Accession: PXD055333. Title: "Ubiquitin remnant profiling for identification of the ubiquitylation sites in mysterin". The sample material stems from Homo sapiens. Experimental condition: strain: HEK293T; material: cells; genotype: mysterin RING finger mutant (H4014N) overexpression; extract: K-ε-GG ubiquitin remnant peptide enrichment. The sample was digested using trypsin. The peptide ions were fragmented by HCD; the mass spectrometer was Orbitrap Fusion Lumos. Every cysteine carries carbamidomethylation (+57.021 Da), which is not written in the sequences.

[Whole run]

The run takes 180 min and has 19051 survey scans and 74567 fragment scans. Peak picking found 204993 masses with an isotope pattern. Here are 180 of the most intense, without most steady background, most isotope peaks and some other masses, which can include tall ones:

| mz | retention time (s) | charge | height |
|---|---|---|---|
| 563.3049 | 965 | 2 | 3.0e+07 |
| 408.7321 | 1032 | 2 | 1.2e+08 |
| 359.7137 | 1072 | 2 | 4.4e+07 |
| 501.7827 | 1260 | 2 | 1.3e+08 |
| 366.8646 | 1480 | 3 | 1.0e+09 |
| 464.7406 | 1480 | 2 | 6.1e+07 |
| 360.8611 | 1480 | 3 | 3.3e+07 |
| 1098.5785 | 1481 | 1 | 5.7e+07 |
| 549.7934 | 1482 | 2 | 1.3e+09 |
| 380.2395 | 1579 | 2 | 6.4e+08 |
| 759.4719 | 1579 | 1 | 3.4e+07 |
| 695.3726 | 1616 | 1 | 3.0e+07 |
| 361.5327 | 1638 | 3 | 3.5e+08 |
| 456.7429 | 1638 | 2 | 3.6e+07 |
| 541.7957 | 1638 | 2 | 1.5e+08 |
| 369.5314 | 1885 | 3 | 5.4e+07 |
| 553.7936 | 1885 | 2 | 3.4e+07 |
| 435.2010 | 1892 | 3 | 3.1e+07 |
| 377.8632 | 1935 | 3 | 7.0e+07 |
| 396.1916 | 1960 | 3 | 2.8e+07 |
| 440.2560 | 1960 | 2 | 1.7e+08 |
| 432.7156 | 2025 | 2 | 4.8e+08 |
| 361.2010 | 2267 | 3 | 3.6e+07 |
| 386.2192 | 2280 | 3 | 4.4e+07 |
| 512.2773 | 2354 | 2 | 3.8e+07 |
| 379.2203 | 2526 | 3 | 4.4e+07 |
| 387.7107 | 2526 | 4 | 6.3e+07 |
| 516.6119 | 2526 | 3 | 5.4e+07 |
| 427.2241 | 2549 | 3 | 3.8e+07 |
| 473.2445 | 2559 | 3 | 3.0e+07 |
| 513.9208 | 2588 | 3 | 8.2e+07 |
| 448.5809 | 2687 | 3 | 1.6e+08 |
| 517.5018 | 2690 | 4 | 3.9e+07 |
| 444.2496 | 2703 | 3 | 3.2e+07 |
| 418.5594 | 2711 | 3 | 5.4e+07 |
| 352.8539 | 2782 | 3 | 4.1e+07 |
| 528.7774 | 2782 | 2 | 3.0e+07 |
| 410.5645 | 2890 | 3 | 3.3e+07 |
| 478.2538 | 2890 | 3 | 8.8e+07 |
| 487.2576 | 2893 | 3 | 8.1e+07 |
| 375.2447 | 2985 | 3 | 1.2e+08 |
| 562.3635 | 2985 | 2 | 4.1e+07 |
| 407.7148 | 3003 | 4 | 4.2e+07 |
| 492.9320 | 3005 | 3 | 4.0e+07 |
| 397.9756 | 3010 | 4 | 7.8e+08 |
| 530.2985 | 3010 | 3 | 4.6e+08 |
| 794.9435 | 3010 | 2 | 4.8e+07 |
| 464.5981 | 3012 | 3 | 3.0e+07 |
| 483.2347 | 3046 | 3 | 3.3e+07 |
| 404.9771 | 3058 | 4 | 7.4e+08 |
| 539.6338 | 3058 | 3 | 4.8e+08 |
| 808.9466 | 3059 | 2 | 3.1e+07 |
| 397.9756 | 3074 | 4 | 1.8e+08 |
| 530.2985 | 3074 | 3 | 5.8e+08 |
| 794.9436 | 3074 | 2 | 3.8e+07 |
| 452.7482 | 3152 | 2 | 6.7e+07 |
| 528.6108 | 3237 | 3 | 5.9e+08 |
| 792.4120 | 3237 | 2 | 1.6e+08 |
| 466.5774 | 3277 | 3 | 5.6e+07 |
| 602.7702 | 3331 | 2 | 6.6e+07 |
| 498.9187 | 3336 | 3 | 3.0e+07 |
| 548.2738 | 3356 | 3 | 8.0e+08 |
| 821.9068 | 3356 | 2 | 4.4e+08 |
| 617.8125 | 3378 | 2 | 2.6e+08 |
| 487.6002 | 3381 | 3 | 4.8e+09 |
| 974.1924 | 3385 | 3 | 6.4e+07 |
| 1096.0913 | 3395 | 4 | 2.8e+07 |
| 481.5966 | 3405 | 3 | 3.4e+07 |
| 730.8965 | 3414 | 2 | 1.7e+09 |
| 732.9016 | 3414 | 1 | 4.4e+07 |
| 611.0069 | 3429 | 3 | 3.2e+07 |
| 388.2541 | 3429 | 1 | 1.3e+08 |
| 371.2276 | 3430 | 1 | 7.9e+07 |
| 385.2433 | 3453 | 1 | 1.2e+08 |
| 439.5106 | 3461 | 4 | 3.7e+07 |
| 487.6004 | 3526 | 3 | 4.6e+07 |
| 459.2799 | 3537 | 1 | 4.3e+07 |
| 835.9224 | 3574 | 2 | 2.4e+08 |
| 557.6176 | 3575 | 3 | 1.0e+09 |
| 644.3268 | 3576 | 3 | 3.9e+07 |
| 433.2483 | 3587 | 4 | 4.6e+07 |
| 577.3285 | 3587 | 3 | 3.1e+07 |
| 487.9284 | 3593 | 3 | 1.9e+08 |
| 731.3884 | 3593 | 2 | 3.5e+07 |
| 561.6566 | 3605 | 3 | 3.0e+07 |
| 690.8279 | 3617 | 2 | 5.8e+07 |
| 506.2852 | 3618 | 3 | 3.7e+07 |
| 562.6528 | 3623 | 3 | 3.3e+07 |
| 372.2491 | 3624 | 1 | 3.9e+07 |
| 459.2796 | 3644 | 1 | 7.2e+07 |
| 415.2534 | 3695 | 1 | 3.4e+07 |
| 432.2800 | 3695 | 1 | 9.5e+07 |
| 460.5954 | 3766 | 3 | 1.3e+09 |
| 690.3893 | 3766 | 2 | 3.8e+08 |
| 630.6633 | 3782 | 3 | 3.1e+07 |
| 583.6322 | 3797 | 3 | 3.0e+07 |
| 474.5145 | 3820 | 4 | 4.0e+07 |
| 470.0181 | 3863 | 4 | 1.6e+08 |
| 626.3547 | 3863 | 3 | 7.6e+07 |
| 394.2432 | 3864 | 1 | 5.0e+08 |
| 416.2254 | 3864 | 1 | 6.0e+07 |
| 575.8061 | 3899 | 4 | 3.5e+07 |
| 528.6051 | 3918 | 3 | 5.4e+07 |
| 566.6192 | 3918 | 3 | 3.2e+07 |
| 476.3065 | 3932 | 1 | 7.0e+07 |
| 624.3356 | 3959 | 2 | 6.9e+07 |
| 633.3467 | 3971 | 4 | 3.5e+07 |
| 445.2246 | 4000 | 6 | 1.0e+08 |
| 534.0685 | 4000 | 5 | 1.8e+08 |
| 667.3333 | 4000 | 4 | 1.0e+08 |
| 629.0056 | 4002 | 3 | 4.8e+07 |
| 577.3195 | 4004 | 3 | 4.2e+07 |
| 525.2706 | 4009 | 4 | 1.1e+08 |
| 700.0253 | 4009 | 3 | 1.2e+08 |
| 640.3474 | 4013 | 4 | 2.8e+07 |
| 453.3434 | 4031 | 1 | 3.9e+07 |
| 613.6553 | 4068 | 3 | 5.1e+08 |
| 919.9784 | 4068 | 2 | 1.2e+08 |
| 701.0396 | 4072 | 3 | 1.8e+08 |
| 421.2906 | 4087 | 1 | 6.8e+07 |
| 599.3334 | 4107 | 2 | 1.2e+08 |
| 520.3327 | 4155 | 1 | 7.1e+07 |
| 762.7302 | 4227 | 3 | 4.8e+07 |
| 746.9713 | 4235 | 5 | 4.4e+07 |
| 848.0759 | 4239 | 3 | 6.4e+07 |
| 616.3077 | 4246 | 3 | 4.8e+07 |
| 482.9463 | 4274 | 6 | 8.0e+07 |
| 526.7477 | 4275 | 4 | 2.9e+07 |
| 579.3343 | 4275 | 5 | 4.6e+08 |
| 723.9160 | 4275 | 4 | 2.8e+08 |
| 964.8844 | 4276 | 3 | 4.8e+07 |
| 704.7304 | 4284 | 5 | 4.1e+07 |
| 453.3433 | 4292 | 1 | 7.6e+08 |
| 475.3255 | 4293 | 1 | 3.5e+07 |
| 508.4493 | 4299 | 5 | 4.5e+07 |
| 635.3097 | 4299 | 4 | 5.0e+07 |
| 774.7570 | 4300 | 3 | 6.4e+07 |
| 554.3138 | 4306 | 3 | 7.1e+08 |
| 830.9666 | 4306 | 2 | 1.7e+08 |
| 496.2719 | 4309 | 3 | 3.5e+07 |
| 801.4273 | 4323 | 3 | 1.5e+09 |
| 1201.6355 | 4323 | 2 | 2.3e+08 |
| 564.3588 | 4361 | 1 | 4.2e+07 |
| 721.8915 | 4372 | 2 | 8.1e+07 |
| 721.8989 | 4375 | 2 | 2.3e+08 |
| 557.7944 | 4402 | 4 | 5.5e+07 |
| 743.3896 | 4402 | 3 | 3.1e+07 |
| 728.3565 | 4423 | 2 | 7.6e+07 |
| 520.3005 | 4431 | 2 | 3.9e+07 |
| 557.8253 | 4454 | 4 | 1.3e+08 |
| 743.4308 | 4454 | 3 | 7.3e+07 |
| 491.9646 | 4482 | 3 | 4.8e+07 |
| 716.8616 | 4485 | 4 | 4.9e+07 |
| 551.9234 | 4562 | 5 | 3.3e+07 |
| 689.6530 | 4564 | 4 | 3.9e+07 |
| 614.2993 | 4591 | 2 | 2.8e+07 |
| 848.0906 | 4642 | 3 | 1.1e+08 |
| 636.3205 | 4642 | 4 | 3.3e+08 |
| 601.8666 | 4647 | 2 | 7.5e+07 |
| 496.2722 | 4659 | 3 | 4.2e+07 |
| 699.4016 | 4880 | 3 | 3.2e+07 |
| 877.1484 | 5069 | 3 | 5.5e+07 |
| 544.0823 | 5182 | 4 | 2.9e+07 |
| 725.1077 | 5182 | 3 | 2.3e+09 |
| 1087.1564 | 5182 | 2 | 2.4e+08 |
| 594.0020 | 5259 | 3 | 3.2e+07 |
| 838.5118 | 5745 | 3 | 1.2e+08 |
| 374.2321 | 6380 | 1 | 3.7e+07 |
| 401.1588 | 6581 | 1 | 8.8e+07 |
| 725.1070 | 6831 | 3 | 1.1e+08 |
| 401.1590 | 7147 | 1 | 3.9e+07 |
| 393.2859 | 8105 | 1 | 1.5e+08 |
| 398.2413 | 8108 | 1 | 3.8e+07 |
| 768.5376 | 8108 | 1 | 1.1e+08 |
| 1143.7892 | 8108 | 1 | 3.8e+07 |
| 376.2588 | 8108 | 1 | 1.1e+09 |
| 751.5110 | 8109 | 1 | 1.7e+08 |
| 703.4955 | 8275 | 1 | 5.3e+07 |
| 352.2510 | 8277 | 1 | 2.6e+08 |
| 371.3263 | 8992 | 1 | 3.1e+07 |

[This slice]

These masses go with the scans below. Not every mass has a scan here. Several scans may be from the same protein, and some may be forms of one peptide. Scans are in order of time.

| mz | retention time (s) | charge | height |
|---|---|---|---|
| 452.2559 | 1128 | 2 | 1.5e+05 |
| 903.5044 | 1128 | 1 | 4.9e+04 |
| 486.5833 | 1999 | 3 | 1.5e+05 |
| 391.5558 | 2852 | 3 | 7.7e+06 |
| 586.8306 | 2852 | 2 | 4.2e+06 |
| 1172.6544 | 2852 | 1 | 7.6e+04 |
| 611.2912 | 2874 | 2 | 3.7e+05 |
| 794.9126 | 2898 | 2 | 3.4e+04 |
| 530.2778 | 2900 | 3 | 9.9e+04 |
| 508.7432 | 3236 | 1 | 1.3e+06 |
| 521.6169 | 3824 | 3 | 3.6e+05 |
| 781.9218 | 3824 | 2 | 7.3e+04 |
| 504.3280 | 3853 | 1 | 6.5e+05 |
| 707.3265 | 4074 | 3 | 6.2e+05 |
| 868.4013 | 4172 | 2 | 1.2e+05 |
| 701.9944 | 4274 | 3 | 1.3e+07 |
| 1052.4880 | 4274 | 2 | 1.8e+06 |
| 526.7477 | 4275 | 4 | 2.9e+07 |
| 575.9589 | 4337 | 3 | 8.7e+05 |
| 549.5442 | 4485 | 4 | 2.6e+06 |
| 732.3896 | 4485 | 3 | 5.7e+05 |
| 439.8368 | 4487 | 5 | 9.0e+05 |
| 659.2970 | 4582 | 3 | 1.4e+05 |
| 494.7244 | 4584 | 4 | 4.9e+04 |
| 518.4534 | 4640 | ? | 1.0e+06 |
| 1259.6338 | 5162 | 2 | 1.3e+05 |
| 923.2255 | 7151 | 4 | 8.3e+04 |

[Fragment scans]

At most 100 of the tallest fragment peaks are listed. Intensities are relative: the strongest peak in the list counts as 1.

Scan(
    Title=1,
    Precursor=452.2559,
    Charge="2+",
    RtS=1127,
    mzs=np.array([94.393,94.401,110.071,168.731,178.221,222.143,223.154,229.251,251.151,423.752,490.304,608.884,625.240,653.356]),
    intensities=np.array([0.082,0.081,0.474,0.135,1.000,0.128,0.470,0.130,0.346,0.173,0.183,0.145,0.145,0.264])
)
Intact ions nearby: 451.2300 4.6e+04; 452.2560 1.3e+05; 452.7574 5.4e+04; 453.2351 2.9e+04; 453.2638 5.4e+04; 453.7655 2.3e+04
Matches:
* HLYKTNK (90%)
Protein: BRCA1-associated protein (BRAP, Q7Z569)
Peak assignments: y4 at 490.30, y5 +Y at 653.36, b2 +HL at 251.15, a2 at 223.15, immonium H at 110.07

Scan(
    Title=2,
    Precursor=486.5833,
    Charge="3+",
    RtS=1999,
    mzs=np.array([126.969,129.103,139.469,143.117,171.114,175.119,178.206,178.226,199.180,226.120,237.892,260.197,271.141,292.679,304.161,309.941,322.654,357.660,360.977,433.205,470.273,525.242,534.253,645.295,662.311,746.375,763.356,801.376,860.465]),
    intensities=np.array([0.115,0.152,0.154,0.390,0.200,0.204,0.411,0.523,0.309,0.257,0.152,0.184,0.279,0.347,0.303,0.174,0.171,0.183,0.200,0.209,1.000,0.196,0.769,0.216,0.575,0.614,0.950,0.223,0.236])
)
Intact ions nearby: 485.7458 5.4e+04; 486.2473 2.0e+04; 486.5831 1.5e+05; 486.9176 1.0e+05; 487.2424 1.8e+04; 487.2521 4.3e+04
Matches:
* LK(+114.04)NPQTQTEER (99%)
Protein: E3 ubiquitin-protein ligase RNF213 (RNF213, Q63HN8)
Peak assignments: y1 +R at 175.12, y2 +E at 304.16, y3 +E at 433.21, y4 +T at 534.25, y5 +Q at 662.31, y6 +T at 763.36, b3 +LK(+114.04)N at 470.27, y5-H2O 2+ at 322.65, int PQ at 226.12

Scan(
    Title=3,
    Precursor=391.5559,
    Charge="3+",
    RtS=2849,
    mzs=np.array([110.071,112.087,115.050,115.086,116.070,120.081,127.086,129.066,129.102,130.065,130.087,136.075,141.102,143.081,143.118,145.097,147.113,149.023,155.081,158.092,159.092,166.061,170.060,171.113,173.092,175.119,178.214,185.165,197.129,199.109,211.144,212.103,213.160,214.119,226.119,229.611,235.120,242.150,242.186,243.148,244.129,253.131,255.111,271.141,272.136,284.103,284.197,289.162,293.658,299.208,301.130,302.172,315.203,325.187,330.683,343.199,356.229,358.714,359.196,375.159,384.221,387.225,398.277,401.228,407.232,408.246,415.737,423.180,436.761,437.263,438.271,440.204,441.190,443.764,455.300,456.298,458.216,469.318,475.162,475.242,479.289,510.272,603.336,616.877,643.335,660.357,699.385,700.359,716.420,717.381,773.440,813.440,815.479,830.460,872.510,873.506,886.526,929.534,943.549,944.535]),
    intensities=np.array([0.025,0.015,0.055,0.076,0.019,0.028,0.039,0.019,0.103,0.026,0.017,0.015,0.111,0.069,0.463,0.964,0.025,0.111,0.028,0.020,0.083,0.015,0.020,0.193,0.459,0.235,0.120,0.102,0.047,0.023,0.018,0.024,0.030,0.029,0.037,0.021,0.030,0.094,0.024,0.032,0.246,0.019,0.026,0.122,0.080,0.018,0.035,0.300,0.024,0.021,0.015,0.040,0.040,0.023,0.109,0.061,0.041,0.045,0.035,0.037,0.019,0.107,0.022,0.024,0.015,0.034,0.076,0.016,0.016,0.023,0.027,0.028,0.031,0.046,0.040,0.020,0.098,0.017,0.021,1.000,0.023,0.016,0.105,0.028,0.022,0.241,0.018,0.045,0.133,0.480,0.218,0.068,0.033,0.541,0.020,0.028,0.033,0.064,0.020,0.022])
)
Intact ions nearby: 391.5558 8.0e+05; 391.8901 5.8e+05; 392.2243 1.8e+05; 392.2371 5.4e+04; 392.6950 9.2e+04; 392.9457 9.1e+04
Matches:
* TAAVLK(+114.04)WNR (99%)
Protein: E3 ubiquitin-protein ligase RNF213 (RNF213, Q63HN8)
Peak assignments: y1 +R at 175.12, y2 +N at 289.16, y3 +W at 475.24, y4 +K(+114.04) at 717.38, y4 2+ at 359.20, y5 +L at 830.46, y5 2+ at 415.74, y6 +V at 929.53, b2 +TA at 173.09, b3 +A at 244.13, b4 +V at 343.20, y1-NH3 at 158.09, y2-NH3 at 272.14, y3-NH3 at 458.22, y3-NH3 2+ at 229.61, y4-NH3 at 700.36, y5-NH3 at 813.44, b2-H2O at 155.08, b3-H2O at 226.12, b4-H2O at 325.19, b5-H2O at 438.27, a2 at 145.10, a4 at 315.20, int AA-CO at 115.09, int AA at 143.08, int AV-CO at 143.12, int AV at 171.11, int VL-CO at 185.17, int VL at 213.16, int AAV at 242.15, int AVL at 284.20, int WN at 301.13, int LK(+114.04) at 356.23, int VLK(+114.04) at 455.30, immonium R-NH3 at 112.09, immonium W at 159.09

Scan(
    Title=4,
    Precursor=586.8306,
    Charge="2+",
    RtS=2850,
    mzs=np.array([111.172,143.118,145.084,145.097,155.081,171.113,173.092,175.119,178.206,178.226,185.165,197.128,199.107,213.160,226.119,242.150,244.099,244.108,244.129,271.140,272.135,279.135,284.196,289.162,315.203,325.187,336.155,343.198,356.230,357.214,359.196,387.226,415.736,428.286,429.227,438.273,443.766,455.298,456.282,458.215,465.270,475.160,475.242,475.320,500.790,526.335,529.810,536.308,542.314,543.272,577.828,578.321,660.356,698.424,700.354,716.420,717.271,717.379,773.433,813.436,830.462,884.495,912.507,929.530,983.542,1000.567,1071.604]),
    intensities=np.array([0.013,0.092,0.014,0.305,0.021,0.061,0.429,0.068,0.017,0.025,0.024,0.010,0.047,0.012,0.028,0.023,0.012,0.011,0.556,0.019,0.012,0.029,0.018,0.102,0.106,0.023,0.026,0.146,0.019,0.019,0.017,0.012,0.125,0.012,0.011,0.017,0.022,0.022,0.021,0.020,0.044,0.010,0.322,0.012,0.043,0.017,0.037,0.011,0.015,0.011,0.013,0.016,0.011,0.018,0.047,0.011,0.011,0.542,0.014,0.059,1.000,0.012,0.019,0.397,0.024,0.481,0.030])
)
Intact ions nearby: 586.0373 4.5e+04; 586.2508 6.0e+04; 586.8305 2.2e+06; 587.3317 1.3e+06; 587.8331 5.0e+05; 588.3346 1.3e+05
The same neutral mass as scan 3, in a different charge state and at about the same time. The peaks in common include scan 3's y1, y2, y3, y4, y4 2+, y5, y5 2+ and y6.
Matches:
* TAAVLK(+114.04)WNR (99%)
Protein: E3 ubiquitin-protein ligase RNF213 (RNF213, Q63HN8)
Peak assignments: y1 +R at 175.12, y2 +N at 289.16, y3 +W at 475.24, y4 +K(+114.04) at 717.38, y4 2+ at 359.20, y5 +L at 830.46, y5 2+ at 415.74, y6 +V at 929.53, y6 2+ at 465.27, y7 +A at 1000.57, y7 2+ at 500.79, y8 +A at 1071.60, y8 2+ at 536.31, b2 +TA at 173.09, b3 +A at 244.13, b4 +V at 343.20, b5 +L at 456.28, b6 +K(+114.04) at 698.42, b7 +W at 884.50, y2-NH3 at 272.14, y3-NH3 at 458.22, y4-NH3 at 700.35, y5-NH3 at 813.44, y6-NH3 at 912.51, y7-NH3 at 983.54, b2-H2O at 155.08, b3-H2O at 226.12, b4-H2O at 325.19, b5-H2O at 438.27, a2 at 145.10, a4 at 315.20, a5 at 428.29, p-H2O 2+ at 577.83, p-NH3 2+ at 578.32, int AV-CO at 143.12, int AV at 171.11, int VL-CO at 185.17, int VL at 213.16, int AAV at 242.15, int AVL at 284.20, int LK(+114.04) at 356.23, int K(+114.04)W at 429.23, int VLK(+114.04) at 455.30, int AVLK(+114.04) at 526.34

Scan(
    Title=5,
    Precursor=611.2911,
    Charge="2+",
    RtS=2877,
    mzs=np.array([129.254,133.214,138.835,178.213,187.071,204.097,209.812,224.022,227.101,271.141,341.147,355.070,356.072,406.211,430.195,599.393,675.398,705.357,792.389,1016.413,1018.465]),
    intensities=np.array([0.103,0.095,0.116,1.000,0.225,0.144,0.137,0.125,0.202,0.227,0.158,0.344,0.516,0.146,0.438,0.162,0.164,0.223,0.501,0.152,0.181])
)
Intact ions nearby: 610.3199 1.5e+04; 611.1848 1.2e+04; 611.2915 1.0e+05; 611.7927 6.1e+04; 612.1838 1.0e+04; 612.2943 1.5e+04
Matches:
* YK(+114.04)ADLSPENA (80%)
Protein: E3 ubiquitin-protein ligase RNF213 (RNF213, Q63HN8), if the peptide is right
Peak assignments: y2 +NA at 204.10, y4 +PE at 430.20, b2 +YK(+114.04) at 406.21, b5 +ADL at 705.36, b6 +S at 792.39, b8 +PE at 1018.47, y2-NH3 at 187.07, int PEN at 341.15

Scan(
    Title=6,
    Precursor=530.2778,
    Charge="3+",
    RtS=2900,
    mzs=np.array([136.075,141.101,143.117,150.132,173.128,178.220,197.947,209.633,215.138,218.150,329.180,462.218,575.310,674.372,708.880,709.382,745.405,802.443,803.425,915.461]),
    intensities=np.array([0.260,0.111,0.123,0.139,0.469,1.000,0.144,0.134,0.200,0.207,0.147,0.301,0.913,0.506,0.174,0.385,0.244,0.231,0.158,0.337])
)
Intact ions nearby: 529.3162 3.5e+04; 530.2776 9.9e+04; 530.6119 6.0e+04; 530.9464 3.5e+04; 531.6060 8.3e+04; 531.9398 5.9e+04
Matches:
* VSK(+114.04)TGAEGAVLDEAK (90%)
Protein: Kinesin-1 heavy chain (KIF5B, P33176) (or a close relative)
Peak assignments: y2 +AK at 218.15, y4 +DE at 462.22, y5 +L at 575.31, y6 +V at 674.37, y7 +A at 745.41, y8 +G at 802.44, b9 at 915.46, y3-H2O at 329.18

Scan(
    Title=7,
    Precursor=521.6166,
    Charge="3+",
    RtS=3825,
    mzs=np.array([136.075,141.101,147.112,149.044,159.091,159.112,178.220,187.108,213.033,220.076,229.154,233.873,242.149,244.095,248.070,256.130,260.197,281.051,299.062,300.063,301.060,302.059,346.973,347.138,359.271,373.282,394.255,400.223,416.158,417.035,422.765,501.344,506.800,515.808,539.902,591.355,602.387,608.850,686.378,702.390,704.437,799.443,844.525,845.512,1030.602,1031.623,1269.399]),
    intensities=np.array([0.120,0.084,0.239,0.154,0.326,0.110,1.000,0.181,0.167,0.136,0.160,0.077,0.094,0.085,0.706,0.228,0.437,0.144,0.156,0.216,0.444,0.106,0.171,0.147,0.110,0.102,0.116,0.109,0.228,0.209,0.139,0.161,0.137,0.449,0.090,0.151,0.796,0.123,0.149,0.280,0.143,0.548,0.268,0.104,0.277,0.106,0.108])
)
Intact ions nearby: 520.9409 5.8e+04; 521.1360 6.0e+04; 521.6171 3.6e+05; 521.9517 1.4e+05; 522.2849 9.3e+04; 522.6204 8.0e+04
Matches:
* SCVSVWK(+114.04)TAAVLK (99%)
Protein: E3 ubiquitin-protein ligase RNF213 (RNF213, Q63HN8)
Peak assignments: y1 +K at 147.11, y2 +L at 260.20, y3 +V at 359.27, y5 +AA at 501.34, y6 +T at 602.39, y7 +K(+114.04) at 844.53, y7 2+ at 422.77, y8 +W at 1030.60, y8 2+ at 515.81, y10 2+ +SV at 608.85, b2 +SC at 248.07, b3 +V at 347.14, y8-H2O 2+ at 506.80, b4-H2O at 416.16, a2 at 220.08, int VS-CO at 159.11, int VS at 187.11, int AAV at 242.15, immonium W at 159.09

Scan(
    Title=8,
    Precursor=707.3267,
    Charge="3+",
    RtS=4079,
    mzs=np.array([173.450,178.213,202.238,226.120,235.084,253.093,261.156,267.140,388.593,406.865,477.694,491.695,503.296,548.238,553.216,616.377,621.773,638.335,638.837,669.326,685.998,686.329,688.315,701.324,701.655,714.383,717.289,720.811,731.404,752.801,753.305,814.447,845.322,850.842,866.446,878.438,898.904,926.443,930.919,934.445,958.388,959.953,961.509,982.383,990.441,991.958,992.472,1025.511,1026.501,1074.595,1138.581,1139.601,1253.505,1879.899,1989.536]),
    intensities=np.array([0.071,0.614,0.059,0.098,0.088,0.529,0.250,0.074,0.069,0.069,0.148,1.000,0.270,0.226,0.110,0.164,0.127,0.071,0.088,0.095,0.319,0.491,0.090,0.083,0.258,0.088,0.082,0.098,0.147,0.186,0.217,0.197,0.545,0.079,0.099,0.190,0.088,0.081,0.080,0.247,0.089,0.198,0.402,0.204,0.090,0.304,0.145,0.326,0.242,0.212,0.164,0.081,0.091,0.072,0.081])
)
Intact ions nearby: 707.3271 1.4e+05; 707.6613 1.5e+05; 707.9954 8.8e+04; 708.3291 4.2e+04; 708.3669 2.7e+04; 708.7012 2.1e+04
Matches:
* HDWNYEHLFM(+15.99)DIK(+114.04)NK (90%)
* HDWNYEHLFM(+15.99)DIKNK(+114.04) (10%)
Protein: E3 ubiquitin-protein ligase RNF213 (RNF213, Q63HN8)
Peak assignments for the first candidate: y2 +NK at 261.16, y3 +K(+114.04) at 503.30, y4 +I at 616.38, y5 +D at 731.40, y6 +M(+15.99) at 878.44, y7 +F at 1025.51, y8 +L at 1138.58, y9 2+ +H at 638.34, y13 2+ at 934.45, y14 2+ +D at 991.96, b2 +HD at 253.09, b4 +WN at 553.22, b6 +YE at 845.32, b7 +H at 982.38, b7 2+ at 491.70, b8 2+ +L at 548.24, b9 2+ +F at 621.77, b11 2+ +M(+15.99)D at 752.80, y5-NH3 at 714.38, y6-CH4SO at 814.45, y7-CH4SO at 961.51, y8-CH4SO at 1074.60, y14-CH4SO 2+ at 959.95, b2-H2O at 235.08, p-CH4SO 3+ at 686.00, p-H2O 3+ at 701.32, p-NH3 3+ at 701.66, y9 2+ isotope at 638.84, p-CH4SO 3+ isotope at 686.33, b11 2+ isotope at 753.31

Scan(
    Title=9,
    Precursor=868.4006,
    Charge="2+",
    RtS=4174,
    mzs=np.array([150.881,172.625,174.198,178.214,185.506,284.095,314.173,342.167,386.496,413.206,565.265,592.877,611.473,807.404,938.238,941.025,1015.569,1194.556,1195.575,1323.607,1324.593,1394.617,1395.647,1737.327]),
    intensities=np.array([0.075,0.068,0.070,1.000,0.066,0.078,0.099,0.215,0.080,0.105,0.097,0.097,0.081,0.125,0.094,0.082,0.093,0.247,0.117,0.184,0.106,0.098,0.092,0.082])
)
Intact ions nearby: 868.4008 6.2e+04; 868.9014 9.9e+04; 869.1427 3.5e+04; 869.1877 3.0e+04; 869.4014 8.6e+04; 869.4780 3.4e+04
Matches:
* (+42.01)-ADLAECNIK(+114.04)VMCR (90%)
Protein: Kinesin-1 heavy chain (KIF5B, P33176)
Peak assignments: y4 at 565.27, y5 +K(+114.04) at 807.40, y8 +CNI at 1194.56, y9 +E at 1323.61, y10 +A at 1394.62, b3 +(+42.01)-ADL at 342.17, b4 +A at 413.21, a3 at 314.17

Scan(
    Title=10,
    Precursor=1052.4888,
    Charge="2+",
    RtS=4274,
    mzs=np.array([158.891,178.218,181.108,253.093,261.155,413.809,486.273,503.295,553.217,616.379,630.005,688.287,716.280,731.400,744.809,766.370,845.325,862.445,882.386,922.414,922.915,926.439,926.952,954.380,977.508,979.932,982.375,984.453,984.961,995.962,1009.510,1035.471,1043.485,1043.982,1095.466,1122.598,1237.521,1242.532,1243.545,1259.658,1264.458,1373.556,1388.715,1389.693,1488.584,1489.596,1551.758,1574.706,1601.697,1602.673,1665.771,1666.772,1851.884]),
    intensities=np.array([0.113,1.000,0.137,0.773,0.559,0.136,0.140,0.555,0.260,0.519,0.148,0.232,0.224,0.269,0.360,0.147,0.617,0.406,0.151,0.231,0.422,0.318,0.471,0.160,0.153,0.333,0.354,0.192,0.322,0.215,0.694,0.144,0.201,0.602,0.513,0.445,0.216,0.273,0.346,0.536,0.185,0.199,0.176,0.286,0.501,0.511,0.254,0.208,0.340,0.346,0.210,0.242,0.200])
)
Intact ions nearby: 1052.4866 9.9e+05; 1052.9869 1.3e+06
Relative to scan 8, this peptide measures about 16.00 Da lighter. Shared peaks include that scan's b2, b4, b6, b7, y2, y3, y4 and y5. Shifted by that mass, divided by the ion's charge: that scan's b11 2+ to 744.81, y6 to 862.45, y7 to 1009.51, y8 to 1122.60, y13 2+ to 926.44.
Matches:
* HDWNYEHLFMDIK(+114.04)NK (98%)
Protein: E3 ubiquitin-protein ligase RNF213 (RNF213, Q63HN8)
Peak assignments: y2 +NK at 261.16, y3 +K(+114.04) at 503.30, y4 +I at 616.38, y5 +D at 731.40, y6 +M at 862.45, y7 +F at 1009.51, y8 +L at 1122.60, y9 +H at 1259.66, y10 +E at 1388.72, y11 +Y at 1551.76, y13 +WN at 1851.88, y13 2+ at 926.44, b2 +HD at 253.09, b4 +WN at 553.22, b5 +Y at 716.28, b6 +E at 845.33, b7 +H at 982.38, b8 +L at 1095.47, b9 +F at 1242.53, b10 +M at 1373.56, b11 +D at 1488.58, b11 2+ at 744.81, b12 +I at 1601.70, b13 2+ +K(+114.04) at 922.41, y3-NH3 at 486.27, a5 at 688.29, a7 at 954.38, p-H2O 2+ at 1043.49, p-NH3 2+ at 1043.98, b13 2+ isotope at 922.92, b9 isotope at 1243.55, b11 isotope at 1489.60

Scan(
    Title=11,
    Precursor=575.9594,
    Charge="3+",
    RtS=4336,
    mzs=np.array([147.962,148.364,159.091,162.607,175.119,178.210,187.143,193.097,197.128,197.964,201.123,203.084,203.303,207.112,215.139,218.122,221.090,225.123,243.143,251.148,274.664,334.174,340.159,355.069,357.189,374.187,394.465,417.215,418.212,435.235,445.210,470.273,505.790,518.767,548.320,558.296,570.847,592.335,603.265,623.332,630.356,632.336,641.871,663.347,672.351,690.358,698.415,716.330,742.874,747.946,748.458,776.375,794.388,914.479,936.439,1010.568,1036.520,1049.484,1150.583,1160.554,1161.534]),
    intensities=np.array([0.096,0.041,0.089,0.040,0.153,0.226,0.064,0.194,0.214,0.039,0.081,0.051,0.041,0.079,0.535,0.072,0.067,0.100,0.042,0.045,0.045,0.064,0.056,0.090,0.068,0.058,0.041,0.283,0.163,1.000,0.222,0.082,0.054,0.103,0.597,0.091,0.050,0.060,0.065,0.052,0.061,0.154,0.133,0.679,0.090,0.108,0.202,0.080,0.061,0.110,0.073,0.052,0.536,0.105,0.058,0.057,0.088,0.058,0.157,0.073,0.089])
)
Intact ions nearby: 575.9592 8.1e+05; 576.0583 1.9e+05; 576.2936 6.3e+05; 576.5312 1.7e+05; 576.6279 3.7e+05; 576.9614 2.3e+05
Matches:
* ELGYLNK(+114.04)MDLPYR (99%)
Protein: TRAF-interacting protein with FHA domain-containing protein A (TIFA, Q96CG3)
Peak assignments: y1 +R at 175.12, y3 +PY at 435.24, y3 2+ at 218.12, y4 +L at 548.32, y4 2+ at 274.66, y5 +D at 663.35, y6 +M at 794.39, y7 +K(+114.04) at 1036.52, y7 2+ at 518.77, y9 2+ +LN at 632.34, b12 2+ at 776.38, y3-NH3 at 418.21, y9-H2O 2+ at 623.33, b2-H2O at 225.12, b4-H2O at 445.21, b5-H2O at 558.30, b7-H2O at 914.48, b9-NH3 at 1161.53, a2 at 215.14, int GY-CO at 193.10, int GY at 221.09, int LGY at 334.17, int NK(+114.04) at 357.19, int K(+114.04)M at 374.19, int LNK(+114.04) at 470.27

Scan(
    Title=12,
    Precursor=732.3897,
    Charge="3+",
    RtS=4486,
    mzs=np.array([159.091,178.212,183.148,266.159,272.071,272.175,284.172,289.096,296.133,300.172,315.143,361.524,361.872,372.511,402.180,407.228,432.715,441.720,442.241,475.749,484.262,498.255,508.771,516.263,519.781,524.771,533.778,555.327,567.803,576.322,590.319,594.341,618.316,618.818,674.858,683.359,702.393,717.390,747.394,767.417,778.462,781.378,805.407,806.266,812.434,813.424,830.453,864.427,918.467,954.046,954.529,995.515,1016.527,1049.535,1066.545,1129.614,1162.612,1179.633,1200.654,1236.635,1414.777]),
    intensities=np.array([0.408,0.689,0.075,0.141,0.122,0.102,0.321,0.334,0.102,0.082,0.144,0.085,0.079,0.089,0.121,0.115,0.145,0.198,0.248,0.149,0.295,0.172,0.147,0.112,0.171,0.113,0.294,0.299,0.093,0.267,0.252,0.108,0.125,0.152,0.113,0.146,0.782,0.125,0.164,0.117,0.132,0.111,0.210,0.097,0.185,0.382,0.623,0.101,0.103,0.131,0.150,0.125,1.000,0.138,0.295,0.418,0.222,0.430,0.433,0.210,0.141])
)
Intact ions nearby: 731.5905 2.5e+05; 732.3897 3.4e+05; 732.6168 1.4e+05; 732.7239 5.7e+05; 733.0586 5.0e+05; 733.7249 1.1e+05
Matches:
* CQLK(+114.04)HTIALWQFLSAHK (99%)
Protein: E3 ubiquitin-protein ligase RNF213 (RNF213, Q63HN8)
Peak assignments: y2 +HK at 284.17, y4 +SA at 442.24, y5 +L at 555.33, y6 +F at 702.39, y7 +Q at 830.45, y8 +W at 1016.53, y8 2+ at 508.77, y9 +L at 1129.61, y10 +A at 1200.65, y12 +TI at 1414.78, y15 2+ +LK(+114.04)H at 954.05, b2 +CQ at 289.10, b3 +L at 402.18, b5 +K(+114.04)H at 781.38, b6 2+ +T at 441.72, b7 +I at 995.52, b7 2+ at 498.26, b8 +A at 1066.55, b8 2+ at 533.78, b9 +L at 1179.63, b9 2+ at 590.32, b10 2+ +W at 683.36, b11 2+ +Q at 747.39, y2-H2O at 266.16, y7-H2O at 812.43, y7-NH3 at 813.42, y13-H2O 2+ at 767.42, b2-NH3 at 272.07, b6-H2O at 864.43, b6-H2O 2+ at 432.72, b8-H2O 2+ at 524.77, b9-NH3 at 1162.61, int LW-CO at 272.18, int SAH at 296.13, int LW at 300.17, int WQ at 315.14, int LK(+114.04)HT at 594.34, immonium W at 159.09

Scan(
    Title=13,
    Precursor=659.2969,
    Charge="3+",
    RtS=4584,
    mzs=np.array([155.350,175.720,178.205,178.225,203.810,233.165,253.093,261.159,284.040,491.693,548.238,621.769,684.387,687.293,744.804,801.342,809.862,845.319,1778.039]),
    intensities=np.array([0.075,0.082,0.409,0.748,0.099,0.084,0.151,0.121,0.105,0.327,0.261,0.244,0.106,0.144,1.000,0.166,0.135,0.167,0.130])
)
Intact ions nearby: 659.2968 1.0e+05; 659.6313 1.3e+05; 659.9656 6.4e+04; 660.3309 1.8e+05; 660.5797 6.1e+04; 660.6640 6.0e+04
Against scan 10, this peptide measures about 128.09 Da lighter. Recurring here: that scan's b2, b6 and b11 2+.
Matches:
* HDWNYEHLFMDIK(+114.04)N (99%)
Protein: E3 ubiquitin-protein ligase RNF213 (RNF213, Q63HN8)
Peak assignments: b2 +HD at 253.09, b6 at 845.32, b7 2+ +H at 491.69, b8 2+ +L at 548.24, b9 2+ +F at 621.77, b10 2+ +M at 687.29, b11 2+ +D at 744.80, b12 2+ +I at 801.34, int LF-CO at 233.17, int LF at 261.16

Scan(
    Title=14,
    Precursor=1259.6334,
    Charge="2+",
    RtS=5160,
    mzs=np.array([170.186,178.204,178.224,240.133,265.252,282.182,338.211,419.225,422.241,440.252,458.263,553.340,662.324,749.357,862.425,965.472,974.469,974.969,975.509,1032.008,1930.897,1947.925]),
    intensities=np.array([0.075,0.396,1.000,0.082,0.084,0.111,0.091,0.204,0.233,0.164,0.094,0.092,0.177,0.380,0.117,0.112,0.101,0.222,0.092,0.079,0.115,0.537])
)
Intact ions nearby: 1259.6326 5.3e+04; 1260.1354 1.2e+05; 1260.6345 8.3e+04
Matches: no peptide assigned

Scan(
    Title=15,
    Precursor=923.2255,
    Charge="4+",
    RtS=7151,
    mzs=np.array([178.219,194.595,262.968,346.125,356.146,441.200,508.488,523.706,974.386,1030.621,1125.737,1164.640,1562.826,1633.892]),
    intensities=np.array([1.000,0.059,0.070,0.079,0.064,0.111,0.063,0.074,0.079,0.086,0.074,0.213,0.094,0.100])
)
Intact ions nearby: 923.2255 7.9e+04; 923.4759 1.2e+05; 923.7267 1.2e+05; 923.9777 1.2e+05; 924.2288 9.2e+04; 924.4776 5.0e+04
Matches:
* ESEILPEMASQFPEEILLASCVSVWK(+114.04)TAAVLK (55%)
* ESEILPEMASQFPEEILLASCVSVWKTAAVLK(+114.04) (5%)
Protein: E3 ubiquitin-protein ligase RNF213 (RNF213, Q63HN8), if the peptide is right
Peak assignments for the first candidate: y8 at 1030.62, y13 at 1562.83, y14 +A at 1633.89, y20 2+ at 1164.64, b3 +ESE at 346.13, b4-H2O at 441.20, int PEE at 356.15

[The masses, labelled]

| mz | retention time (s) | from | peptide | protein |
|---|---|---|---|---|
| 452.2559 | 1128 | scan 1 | HLYKTNK | BRAP |
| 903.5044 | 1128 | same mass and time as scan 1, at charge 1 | HLYKTNK | BRAP |
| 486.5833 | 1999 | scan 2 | LK(+114.04)NPQTQTEER | RNF213 |
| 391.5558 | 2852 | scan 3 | TAAVLK(+114.04)WNR | RNF213 |
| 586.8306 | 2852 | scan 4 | TAAVLK(+114.04)WNR | RNF213 |
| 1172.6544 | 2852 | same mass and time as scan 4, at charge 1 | TAAVLK(+114.04)WNR | RNF213 |
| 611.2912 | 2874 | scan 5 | YK(+114.04)ADLSPENA (uncertain) | RNF213, if the peptide is right |
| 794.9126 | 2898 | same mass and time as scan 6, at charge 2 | VSK(+114.04)TGAEGAVLDEAK | KIF5B (or a close relative) |
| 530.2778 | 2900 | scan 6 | VSK(+114.04)TGAEGAVLDEAK | KIF5B (or a close relative) |
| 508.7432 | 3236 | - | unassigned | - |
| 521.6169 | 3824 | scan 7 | SCVSVWK(+114.04)TAAVLK | RNF213 |
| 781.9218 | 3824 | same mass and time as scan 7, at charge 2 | SCVSVWK(+114.04)TAAVLK | RNF213 |
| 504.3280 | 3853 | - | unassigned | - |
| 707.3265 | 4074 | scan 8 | HDWNYEHLFM(+15.99)DIK(+114.04)NK (site uncertain) | RNF213 |
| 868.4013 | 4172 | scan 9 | (+42.01)-ADLAECNIK(+114.04)VMCR | KIF5B |
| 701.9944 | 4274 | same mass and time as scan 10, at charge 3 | HDWNYEHLFMDIK(+114.04)NK | RNF213 |
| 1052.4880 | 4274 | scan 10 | HDWNYEHLFMDIK(+114.04)NK | RNF213 |
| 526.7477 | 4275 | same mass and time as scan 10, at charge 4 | HDWNYEHLFMDIK(+114.04)NK | RNF213 |
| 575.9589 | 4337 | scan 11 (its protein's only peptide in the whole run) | ELGYLNK(+114.04)MDLPYR | TIFA (rests on one peptide) |
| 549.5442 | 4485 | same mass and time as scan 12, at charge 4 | CQLK(+114.04)HTIALWQFLSAHK | RNF213 |
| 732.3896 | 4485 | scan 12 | CQLK(+114.04)HTIALWQFLSAHK | RNF213 |
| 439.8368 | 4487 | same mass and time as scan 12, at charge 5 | CQLK(+114.04)HTIALWQFLSAHK | RNF213 |
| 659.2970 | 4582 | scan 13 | HDWNYEHLFMDIK(+114.04)N | RNF213 |
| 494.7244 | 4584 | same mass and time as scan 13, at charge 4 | HDWNYEHLFMDIK(+114.04)N | RNF213 |
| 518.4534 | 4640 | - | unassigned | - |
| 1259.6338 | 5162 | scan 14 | unassigned | - |
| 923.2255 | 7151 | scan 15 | ESEILPEMASQFPEEILLASCVSVWK(+114.04)TAAVLK (uncertain) | RNF213, if the peptide is right |

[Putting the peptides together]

- Scans 2, 3, 4, 7, 8, 10, 12 and 13: 6 peptides of E3 ubiquitin-protein ligase RNF213 (RNF213, Q63HN8). These scans cover residues 4983-4997, 5070-5086, 5141-5151 and 5189-5204 of its 5207 residues. Scans 5 and 15 may belong here too.
- Scans 6 and 9: 2 peptides of Kinesin-1 heavy chain (KIF5B, P33176). These scans cover residues 2-14 and 238-252 of its 963 residues. 1 of the peptides could also come from a close relative.